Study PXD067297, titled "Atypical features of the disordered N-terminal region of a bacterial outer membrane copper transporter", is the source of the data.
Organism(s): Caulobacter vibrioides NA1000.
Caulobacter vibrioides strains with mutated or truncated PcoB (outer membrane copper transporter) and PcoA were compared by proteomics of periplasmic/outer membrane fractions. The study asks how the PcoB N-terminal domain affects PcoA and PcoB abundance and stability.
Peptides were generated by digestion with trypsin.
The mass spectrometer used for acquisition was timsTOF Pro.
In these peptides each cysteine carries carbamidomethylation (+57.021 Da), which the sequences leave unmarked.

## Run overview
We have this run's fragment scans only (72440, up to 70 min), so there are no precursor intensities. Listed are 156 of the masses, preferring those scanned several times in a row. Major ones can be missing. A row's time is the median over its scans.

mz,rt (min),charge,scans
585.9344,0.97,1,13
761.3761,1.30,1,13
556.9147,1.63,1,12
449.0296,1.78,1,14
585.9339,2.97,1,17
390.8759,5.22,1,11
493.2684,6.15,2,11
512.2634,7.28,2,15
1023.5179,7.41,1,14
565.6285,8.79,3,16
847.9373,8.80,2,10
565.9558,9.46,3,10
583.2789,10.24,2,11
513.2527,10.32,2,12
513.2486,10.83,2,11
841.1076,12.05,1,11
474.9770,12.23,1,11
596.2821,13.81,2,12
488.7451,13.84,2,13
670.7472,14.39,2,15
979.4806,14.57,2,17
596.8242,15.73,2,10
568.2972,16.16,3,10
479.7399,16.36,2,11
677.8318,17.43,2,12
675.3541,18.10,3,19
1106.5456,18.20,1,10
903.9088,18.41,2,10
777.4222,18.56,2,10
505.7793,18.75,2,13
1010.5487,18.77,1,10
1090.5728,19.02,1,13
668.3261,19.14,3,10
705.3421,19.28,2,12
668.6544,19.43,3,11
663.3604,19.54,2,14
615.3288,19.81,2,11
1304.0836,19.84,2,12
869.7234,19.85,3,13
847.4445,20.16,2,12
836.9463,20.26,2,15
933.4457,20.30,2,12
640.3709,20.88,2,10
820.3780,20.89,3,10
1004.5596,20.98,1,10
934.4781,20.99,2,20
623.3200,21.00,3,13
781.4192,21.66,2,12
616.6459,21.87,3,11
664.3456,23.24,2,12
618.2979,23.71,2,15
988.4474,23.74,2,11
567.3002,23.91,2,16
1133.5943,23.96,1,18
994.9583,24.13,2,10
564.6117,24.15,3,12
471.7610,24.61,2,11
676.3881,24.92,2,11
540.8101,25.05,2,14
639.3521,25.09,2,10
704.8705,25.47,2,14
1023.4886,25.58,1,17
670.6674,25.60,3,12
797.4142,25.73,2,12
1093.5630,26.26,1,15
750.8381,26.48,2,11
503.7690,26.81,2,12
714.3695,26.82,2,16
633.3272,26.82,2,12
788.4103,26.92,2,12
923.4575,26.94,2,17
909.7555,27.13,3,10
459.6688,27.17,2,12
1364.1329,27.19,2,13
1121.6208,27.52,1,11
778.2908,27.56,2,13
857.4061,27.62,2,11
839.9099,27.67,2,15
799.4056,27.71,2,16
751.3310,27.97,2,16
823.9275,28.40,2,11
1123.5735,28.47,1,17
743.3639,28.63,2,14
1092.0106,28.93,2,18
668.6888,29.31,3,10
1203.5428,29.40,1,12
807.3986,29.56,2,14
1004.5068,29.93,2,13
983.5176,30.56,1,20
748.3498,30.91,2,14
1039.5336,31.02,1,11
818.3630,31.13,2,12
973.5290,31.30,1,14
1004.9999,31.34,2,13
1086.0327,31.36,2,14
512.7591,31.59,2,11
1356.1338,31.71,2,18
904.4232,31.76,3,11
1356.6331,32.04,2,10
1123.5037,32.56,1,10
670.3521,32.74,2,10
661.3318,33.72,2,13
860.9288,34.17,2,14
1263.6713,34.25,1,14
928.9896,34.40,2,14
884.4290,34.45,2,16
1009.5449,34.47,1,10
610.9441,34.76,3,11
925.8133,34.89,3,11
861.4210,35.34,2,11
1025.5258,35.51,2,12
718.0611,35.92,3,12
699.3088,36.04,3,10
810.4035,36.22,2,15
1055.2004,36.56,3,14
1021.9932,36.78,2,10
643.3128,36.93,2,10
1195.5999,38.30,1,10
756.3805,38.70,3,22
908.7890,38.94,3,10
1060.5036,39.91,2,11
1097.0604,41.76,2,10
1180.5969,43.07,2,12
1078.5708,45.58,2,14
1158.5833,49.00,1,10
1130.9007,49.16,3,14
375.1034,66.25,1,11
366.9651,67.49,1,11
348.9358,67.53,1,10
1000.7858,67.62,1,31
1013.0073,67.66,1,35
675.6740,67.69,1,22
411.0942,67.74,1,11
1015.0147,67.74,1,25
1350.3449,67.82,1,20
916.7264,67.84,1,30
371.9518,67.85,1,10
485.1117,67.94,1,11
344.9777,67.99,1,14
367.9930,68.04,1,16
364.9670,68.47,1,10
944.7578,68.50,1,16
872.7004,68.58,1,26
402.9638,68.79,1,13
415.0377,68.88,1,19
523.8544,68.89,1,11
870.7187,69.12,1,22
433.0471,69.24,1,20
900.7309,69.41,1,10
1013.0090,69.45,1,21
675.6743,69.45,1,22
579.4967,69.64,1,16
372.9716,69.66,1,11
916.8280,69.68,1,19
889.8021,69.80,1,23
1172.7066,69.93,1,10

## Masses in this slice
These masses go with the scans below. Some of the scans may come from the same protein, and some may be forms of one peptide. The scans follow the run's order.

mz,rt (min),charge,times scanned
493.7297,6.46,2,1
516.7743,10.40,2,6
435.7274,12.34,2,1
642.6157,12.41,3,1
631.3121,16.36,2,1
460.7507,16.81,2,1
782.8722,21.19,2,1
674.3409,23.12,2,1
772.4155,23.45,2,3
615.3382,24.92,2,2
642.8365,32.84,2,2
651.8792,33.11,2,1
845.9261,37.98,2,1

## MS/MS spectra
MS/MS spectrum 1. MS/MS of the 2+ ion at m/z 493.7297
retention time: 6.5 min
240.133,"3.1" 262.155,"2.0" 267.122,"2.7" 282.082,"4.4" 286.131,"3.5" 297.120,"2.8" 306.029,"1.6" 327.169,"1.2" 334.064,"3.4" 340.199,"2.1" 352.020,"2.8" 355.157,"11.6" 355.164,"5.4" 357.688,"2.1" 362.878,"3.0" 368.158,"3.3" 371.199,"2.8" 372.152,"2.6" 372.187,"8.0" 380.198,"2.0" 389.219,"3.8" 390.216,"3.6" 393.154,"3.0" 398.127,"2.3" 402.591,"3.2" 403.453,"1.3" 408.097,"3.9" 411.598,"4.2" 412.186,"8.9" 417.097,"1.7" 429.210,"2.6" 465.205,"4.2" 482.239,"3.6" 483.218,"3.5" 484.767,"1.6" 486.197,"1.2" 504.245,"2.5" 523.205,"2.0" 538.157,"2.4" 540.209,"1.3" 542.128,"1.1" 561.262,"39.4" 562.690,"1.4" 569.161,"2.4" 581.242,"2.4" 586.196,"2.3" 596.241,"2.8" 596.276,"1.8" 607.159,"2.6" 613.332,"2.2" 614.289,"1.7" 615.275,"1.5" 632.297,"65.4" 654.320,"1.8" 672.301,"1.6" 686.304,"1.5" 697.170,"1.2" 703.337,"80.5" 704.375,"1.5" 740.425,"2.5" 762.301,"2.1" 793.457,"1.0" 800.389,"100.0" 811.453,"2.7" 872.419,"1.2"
Fragment matches: y4 at 389.219, y5 at 504.245, y6 at 561.262, y7 at 632.297, y8 at 703.337, y9 at 800.389, b4 at 355.164, b6 at 483.218, y4-NH3 at 372.187, y7-H2O at 614.289, y7-NH3 at 615.275, y8-NH3 at 686.304, b6-H2O at 465.205, a4 at 327.169, internal APA at 240.133, internal AGDQ at 372.152
Candidates, best first:
* DAPAAGDQGGK (confident)

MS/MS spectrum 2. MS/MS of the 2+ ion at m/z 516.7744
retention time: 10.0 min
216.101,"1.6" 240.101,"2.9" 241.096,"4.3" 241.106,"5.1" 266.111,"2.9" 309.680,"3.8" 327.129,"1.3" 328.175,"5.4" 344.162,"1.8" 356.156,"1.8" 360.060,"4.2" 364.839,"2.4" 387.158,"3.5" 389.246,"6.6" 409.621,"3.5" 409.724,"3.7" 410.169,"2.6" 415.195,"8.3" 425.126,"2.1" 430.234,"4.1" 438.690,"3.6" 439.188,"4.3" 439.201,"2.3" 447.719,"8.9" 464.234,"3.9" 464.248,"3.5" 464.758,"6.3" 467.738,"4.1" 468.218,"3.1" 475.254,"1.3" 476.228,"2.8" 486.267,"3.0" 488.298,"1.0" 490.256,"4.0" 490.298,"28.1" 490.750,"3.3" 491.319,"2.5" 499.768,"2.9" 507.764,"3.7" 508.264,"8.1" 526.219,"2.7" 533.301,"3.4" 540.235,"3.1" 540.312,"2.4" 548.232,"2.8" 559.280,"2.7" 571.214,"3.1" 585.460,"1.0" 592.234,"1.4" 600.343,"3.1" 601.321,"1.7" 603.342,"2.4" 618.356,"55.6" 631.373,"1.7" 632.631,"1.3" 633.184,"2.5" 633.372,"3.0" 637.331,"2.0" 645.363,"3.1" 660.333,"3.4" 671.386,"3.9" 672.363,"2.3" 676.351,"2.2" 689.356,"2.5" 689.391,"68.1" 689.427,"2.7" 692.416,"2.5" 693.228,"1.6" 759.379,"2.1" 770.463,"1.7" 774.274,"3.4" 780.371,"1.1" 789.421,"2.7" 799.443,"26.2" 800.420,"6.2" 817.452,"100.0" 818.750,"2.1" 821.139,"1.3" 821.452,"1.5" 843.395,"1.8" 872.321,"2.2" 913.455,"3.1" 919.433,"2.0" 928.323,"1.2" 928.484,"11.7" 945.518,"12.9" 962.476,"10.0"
Fragment matches: none
Candidates, best first: no peptide assigned

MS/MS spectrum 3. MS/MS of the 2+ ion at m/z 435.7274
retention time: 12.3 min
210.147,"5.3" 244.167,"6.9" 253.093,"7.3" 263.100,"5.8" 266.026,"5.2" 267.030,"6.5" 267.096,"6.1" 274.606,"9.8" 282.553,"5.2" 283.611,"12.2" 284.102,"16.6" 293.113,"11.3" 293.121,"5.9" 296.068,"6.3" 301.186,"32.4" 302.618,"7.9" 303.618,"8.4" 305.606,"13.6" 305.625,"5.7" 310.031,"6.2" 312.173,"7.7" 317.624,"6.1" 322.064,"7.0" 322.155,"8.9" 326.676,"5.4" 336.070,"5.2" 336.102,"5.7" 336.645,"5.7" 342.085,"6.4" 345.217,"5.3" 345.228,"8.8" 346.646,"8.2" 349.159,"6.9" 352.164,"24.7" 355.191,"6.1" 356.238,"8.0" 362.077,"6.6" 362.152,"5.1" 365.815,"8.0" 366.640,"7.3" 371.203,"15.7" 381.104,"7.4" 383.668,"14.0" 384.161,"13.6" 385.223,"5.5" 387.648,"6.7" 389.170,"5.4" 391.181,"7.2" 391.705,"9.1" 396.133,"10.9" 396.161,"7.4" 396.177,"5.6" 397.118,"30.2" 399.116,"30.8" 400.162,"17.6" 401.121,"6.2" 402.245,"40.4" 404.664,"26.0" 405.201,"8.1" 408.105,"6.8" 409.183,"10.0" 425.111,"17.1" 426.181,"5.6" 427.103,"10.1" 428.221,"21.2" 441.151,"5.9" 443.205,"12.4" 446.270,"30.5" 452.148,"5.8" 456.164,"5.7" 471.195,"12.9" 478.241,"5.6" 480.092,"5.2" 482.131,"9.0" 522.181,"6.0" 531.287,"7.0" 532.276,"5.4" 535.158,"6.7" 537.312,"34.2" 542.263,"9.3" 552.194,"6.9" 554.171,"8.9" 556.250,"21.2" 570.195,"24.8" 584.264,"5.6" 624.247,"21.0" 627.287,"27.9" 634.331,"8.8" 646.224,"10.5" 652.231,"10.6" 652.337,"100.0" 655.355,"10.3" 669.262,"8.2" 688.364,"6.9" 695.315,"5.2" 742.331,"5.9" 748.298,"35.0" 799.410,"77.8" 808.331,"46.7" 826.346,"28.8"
Fragment matches: y2 at 244.167, y3 at 301.186, y5 at 537.312, y6 at 652.337, y6++ at 326.676, y7 at 799.410, b4 at 471.195, b6 at 627.287, y6-H2O at 634.331, a4 at 443.205, internal FDH at 400.162, internal DHVG at 409.183
Candidates, best first:
* AFDHVGPK (confident)

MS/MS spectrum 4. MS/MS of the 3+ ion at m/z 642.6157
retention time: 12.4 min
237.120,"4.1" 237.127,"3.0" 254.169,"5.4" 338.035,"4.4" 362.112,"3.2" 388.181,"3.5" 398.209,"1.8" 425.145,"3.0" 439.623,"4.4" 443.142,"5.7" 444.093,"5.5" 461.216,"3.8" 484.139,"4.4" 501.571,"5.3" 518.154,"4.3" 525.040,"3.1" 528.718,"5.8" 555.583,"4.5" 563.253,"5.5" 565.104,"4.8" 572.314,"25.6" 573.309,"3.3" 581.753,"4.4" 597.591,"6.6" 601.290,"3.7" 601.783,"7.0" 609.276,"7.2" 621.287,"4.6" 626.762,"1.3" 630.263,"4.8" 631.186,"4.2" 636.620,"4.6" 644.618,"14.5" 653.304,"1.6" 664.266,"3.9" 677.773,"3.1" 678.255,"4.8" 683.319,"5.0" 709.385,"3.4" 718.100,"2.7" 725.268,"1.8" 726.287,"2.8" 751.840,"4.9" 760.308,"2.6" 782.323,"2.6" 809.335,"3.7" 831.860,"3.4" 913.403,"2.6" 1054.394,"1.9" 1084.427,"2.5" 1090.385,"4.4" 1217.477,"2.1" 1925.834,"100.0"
Fragment matches: y5 at 572.314, y6 at 709.385, y11++ at 601.290, b3 at 425.145, b5 at 725.268, b9 at 1054.394, b10 at 1217.477, b11++ at 677.773, b12++ at 726.287, a2 at 237.127, precursor-H2O+++ at 636.620, precursor at 1925.834
Candidates, best first:
* TYCHYGTGNYHPQTAR (probable)

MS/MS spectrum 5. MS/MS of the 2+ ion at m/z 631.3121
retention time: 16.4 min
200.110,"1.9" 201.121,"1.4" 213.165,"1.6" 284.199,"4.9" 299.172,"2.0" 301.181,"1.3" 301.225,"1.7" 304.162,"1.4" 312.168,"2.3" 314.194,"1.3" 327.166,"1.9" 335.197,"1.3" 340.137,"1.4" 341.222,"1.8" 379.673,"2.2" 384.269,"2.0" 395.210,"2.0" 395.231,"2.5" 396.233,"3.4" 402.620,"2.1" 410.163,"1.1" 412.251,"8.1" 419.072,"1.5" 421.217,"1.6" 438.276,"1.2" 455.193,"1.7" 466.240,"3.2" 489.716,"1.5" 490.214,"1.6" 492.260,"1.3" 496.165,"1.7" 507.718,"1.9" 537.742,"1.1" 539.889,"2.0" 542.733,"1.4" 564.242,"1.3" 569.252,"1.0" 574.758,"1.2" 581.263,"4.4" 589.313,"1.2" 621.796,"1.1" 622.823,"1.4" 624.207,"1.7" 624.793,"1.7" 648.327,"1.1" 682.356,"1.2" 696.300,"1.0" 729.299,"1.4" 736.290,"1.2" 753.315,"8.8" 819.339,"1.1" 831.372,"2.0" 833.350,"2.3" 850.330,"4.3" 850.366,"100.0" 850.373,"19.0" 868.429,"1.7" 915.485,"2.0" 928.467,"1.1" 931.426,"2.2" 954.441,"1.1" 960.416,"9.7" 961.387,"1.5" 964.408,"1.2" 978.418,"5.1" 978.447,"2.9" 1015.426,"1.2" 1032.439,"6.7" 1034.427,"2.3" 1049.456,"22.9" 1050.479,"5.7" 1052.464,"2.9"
Fragment matches: y3 at 395.210, y4 at 466.240, y5 at 581.263, y6 at 696.300, y7 at 753.315, y8 at 850.366, y9 at 978.418, y9++ at 489.716, y10 at 1049.456, b3 at 284.199, b4 at 412.251, y5-NH3 at 564.242, y6-NH3++ at 340.137, y7-NH3 at 736.290, y8-NH3 at 833.350, y9-H2O at 960.416, y9-NH3 at 961.387, y10-NH3 at 1032.439, b4-NH3 at 395.231, internal VAQ at 299.172, y9++ isotope at 490.214
Candidates, best first:
* IVAQPGDDAYGR (confident)

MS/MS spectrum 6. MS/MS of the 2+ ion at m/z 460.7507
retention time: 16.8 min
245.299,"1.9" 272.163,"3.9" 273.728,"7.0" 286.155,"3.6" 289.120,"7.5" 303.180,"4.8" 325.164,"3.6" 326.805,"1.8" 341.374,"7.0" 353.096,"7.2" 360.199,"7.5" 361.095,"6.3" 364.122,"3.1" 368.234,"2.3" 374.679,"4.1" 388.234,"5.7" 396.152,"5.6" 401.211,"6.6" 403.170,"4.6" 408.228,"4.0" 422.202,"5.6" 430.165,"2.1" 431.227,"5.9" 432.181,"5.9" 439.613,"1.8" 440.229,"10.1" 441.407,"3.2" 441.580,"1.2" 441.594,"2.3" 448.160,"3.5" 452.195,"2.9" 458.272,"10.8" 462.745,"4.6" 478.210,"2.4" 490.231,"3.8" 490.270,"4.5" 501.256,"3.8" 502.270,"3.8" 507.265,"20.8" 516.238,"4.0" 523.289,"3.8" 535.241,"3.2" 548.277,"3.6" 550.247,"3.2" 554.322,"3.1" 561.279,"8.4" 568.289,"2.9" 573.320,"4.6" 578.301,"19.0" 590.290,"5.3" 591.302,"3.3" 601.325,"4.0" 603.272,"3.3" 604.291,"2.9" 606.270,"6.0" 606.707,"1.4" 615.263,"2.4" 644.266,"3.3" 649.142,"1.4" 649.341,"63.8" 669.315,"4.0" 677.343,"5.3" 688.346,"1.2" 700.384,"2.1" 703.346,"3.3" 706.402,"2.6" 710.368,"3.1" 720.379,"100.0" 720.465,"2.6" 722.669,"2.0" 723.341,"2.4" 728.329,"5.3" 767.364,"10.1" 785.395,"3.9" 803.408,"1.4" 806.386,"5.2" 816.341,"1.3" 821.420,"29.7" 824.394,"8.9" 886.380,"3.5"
Fragment matches: y2 at 303.180, y3 at 360.199, y4 at 507.265, y5 at 578.301, y6 at 649.341, y7 at 720.379, y8 at 821.420, b3 at 272.163, y2-NH3 at 286.155, y4-NH3 at 490.231, y5-NH3 at 561.279, y7-NH3 at 703.346, y8-H2O at 803.408
Candidates, best first:
* VTAAAFGQR (confident)

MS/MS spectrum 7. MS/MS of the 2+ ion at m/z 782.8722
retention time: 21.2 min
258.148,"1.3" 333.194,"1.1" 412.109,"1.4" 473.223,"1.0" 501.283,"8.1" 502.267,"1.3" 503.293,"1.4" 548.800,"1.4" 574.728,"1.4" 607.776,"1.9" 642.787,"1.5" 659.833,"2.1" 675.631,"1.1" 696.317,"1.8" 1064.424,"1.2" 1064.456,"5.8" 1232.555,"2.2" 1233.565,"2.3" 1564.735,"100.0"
Fragment matches: y2 at 333.194, y4 at 501.283, b3 at 258.148, b10 at 1064.456, b12 at 1232.555, b12-H2O++ at 607.776, precursor at 1564.735, b12 isotope at 1233.565
Candidates, best first:
* LGSEGDYARDPAWK (possible)

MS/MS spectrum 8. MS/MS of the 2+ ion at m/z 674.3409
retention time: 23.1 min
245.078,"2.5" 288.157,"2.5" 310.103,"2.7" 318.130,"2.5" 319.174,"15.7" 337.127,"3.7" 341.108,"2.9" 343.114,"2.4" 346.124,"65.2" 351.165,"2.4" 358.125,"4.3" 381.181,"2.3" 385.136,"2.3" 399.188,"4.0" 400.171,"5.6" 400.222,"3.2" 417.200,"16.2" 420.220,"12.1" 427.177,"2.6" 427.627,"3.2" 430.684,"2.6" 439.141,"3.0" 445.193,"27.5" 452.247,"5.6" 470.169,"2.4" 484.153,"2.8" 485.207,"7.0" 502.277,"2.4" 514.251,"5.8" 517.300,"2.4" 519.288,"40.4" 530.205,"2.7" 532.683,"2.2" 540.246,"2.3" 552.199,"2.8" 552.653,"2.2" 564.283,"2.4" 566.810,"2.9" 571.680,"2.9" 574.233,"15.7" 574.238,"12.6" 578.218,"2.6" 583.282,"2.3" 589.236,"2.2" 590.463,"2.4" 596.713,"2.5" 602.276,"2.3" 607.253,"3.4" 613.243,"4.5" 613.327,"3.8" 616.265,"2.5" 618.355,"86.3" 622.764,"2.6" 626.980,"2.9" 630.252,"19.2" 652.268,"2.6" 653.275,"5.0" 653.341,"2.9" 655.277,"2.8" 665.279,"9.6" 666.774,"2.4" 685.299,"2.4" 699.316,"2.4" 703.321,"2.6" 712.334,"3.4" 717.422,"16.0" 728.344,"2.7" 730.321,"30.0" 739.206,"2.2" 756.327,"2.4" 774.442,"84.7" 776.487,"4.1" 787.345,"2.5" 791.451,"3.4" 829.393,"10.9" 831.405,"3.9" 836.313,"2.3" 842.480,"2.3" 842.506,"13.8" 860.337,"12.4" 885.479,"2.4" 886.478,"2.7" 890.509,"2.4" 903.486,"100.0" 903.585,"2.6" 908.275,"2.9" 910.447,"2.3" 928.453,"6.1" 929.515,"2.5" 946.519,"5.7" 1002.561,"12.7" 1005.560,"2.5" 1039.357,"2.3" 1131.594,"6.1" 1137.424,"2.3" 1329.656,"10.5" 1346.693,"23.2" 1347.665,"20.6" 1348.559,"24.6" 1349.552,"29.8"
Fragment matches: y3 at 319.174, y4 at 420.220, y5 at 519.288, y6 at 618.355, y7 at 717.422, y8 at 774.442, y9 at 903.486, y9++ at 452.247, y10 at 1002.561, y11 at 1131.594, b3 at 346.124, b4 at 445.193, b5 at 574.233, b7 at 730.321, b8 at 829.393, b9 at 928.453, y9-H2O at 885.479, b4-H2O at 427.177, b6-H2O at 613.243, b9-H2O at 910.447, a3 at 318.130, a4 at 417.200, precursor at 1347.665, internal DE at 245.078
Candidates, best first:
* TDEVEGVVVTGSR (confident)

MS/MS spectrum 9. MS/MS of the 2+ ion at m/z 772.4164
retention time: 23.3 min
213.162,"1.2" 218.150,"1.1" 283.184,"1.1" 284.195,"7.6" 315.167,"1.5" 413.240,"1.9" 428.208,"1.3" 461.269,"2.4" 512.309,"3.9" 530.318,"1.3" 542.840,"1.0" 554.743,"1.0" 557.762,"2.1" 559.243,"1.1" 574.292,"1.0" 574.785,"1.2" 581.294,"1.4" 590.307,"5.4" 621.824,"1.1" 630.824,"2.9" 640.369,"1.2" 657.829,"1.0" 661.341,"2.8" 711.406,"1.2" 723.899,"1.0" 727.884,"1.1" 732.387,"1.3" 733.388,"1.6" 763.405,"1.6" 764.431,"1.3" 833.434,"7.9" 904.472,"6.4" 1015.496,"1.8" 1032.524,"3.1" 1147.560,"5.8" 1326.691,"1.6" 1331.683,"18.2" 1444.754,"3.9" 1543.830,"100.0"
Fragment matches: y2 at 218.150, y4 at 461.269, y5 at 590.307, y6 at 661.341, y7 at 732.387, y8 at 833.434, y9 at 904.472, y10 at 1032.524, y11 at 1147.560, y11++ at 574.292, y12++ at 630.824, y13 at 1331.683, y14 at 1444.754, b2 at 213.162, b3 at 284.195, b5 at 512.309, b6 at 640.369, b7 at 711.406, b13 at 1326.691, y3-H2O at 315.167, y10-NH3 at 1015.496, y12-H2O++ at 621.824, y13-NH3++ at 657.829, precursor-H2O++ at 763.405, precursor at 1543.830, internal LALD at 413.240
Candidates, best first:
* VLALDQATAAEKDAK (confident)

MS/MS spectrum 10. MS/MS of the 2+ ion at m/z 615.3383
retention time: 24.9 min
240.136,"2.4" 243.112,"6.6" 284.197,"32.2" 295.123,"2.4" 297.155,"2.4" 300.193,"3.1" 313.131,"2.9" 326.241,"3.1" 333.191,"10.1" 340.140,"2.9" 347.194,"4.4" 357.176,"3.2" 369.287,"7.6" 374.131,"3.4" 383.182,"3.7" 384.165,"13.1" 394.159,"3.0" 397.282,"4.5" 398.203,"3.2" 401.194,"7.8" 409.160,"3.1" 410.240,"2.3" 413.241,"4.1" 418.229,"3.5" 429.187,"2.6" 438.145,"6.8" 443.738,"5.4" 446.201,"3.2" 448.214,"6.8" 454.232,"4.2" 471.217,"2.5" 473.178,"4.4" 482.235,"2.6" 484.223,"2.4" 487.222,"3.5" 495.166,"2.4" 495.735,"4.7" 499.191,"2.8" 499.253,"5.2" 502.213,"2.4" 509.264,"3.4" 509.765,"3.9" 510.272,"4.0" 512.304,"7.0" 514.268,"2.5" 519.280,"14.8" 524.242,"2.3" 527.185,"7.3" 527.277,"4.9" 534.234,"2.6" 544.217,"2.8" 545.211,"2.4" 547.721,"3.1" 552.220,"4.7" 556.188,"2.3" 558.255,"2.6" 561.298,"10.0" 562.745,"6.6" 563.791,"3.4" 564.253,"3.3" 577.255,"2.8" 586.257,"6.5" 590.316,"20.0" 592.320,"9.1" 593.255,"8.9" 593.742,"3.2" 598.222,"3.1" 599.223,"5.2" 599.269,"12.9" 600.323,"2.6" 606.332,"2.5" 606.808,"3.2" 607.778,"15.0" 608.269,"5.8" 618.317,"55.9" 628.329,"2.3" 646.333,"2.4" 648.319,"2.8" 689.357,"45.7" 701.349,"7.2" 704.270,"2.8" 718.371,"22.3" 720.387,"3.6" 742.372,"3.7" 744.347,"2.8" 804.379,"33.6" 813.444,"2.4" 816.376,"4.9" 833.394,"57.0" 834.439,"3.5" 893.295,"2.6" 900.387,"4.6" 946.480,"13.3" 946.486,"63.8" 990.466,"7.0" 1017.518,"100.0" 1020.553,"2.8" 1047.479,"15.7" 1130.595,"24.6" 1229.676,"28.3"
Compared with scan 9, this peptide measures about 314.16 Da lighter. The peaks in common include scan 9's b3 and b5. Shifted by that mass: that scan's y6 to 347.194 (y3 here), y7 to 418.229 (y4 here), y8 to 519.280 (y5 here), y9 to 590.316 (y6 here), y10 to 718.371 (y7 here).
Fragment matches: y3 at 347.194, y4 at 418.229, y5 at 519.280, y6 at 590.316, y7 at 718.371, y8 at 833.394, y9 at 946.486, y10 at 1017.518, y10++ at 509.264, y11 at 1130.595, b3 at 284.197, b4 at 397.282, b5 at 512.304, y7-NH3 at 701.349, y8-NH3 at 816.376, a4 at 369.287, precursor-H2O++ at 606.332, precursor at 1229.676, internal LDQ at 357.176, internal LALD at 413.241, y10++ isotope at 509.765
Candidates, best first:
* VLALDQATAAEK (confident)

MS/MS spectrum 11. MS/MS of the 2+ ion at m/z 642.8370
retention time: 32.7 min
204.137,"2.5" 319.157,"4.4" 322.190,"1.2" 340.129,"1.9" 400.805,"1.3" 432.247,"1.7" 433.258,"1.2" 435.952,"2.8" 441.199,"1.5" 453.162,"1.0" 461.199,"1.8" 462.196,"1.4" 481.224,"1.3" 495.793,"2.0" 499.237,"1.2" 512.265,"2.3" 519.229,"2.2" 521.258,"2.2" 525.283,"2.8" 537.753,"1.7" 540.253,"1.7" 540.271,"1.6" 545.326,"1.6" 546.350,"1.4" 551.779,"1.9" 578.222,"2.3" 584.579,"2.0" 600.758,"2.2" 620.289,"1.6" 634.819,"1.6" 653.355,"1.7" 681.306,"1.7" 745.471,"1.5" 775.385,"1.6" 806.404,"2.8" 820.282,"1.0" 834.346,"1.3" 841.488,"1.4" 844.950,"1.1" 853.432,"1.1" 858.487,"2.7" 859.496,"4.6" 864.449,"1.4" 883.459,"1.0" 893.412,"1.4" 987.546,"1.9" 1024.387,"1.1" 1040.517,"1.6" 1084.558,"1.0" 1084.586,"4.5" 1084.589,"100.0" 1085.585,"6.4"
Fragment matches: y2 at 204.137, y3 at 319.157, y4 at 432.247, y5 at 545.326, y8 at 858.487, y9 at 987.546, y10 at 1084.589, b8 at 853.432, internal PEDV at 441.199, internal PEDVVL at 653.355, y10 isotope at 1085.585
Candidates, best first:
* AEPEDVVLLDGK (confident)

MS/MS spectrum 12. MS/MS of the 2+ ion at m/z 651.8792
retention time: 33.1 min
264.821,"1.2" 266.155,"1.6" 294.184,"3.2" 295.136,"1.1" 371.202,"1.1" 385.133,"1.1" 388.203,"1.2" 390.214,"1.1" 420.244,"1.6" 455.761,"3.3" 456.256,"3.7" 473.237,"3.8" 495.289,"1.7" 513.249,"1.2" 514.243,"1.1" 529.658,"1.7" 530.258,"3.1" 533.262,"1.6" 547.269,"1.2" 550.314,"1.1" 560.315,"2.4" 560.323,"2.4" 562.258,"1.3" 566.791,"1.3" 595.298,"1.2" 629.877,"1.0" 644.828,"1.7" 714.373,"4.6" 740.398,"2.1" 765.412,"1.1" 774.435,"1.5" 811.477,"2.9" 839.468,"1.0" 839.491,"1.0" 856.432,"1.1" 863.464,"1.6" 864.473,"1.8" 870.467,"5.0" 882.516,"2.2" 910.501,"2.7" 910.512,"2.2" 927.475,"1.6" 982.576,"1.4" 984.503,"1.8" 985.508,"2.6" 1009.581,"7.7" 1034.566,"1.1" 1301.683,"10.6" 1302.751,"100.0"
Fragment matches: y2 at 294.184, b4 at 456.256, b7 at 740.398, b8 at 839.468, b8++ at 420.244, b9 at 910.512, b9++ at 455.761, b10 at 1009.581, a8 at 811.477, a9 at 882.516, precursor at 1302.751
Candidates, best first:
* LRADGLNVAVFK (probable)

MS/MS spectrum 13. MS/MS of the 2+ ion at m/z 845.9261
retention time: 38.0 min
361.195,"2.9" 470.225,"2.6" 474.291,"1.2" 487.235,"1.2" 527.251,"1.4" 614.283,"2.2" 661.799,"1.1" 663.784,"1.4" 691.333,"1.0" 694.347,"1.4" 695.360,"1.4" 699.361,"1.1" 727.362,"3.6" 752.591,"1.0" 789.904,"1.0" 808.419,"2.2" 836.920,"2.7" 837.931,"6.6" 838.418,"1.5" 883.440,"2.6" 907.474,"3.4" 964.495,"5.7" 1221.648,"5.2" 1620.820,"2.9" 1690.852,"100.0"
Fragment matches: y2 at 361.195, y3 at 474.291, y6 at 808.419, y7 at 907.474, y8 at 964.495, y11 at 1221.648, b5 at 470.225, b6 at 527.251, b7 at 614.283, b8 at 727.362, b10 at 883.440, precursor-H2O++ at 836.920, precursor at 1690.852
Candidates, best first:
* APATEGSIGVNGYLWR (confident)

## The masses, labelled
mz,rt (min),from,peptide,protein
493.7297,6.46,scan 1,DAPAAGDQGGK,cpaB
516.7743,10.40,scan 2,unassigned,-
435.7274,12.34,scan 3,AFDHVGPK,ppk1
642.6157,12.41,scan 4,TYCHYGTGNYHPQTAR,ppk1
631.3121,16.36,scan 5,IVAQPGDDAYGR,rsmA
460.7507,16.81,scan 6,VTAAAFGQR,rsmA
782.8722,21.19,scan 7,LGSEGDYARDPAWK (uncertain),"ppk1, if the peptide is right"
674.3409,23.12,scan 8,TDEVEGVVVTGSR,TonB-dependent receptor (A0A0H3C7T0)
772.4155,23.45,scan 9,VLALDQATAAEKDAK,cpaB
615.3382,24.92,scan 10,VLALDQATAAEK,cpaB
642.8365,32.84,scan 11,AEPEDVVLLDGK,ppk1
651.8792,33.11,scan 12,LRADGLNVAVFK,DUF3576 domain-containing protein (A0A0H3CEJ8)
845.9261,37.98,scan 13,APATEGSIGVNGYLWR,DUF3576 domain-containing protein (A0A0H3CEJ8)

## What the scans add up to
- Scans 1, 9 and 10: 3 peptides of Pilus assembly protein CpaB (cpaB, A0A0H3CC71). These scans cover residues 190-200 and 213-227 of its 297 residues.
- Scans 3, 4 and 11: 3 peptides of Polyphosphate kinase (ppk1, A0A0H3C7E3). These scans cover residues 309-320, 476-491 and 728-735 of its 738 residues. Scan 7 may belong here too.
- Scans 5 and 6: 2 peptides of Ribosomal RNA small subunit methyltransferase A (rsmA, Q9A7N5). These scans cover residues 137-148 and 201-209 of its 258 residues.
- Scans 12 and 13: 2 peptides of DUF3576 domain-containing protein (CCNA_03864, A0A0H3CEJ8). These scans cover residues 62-77 and 124-135 of its 175 residues.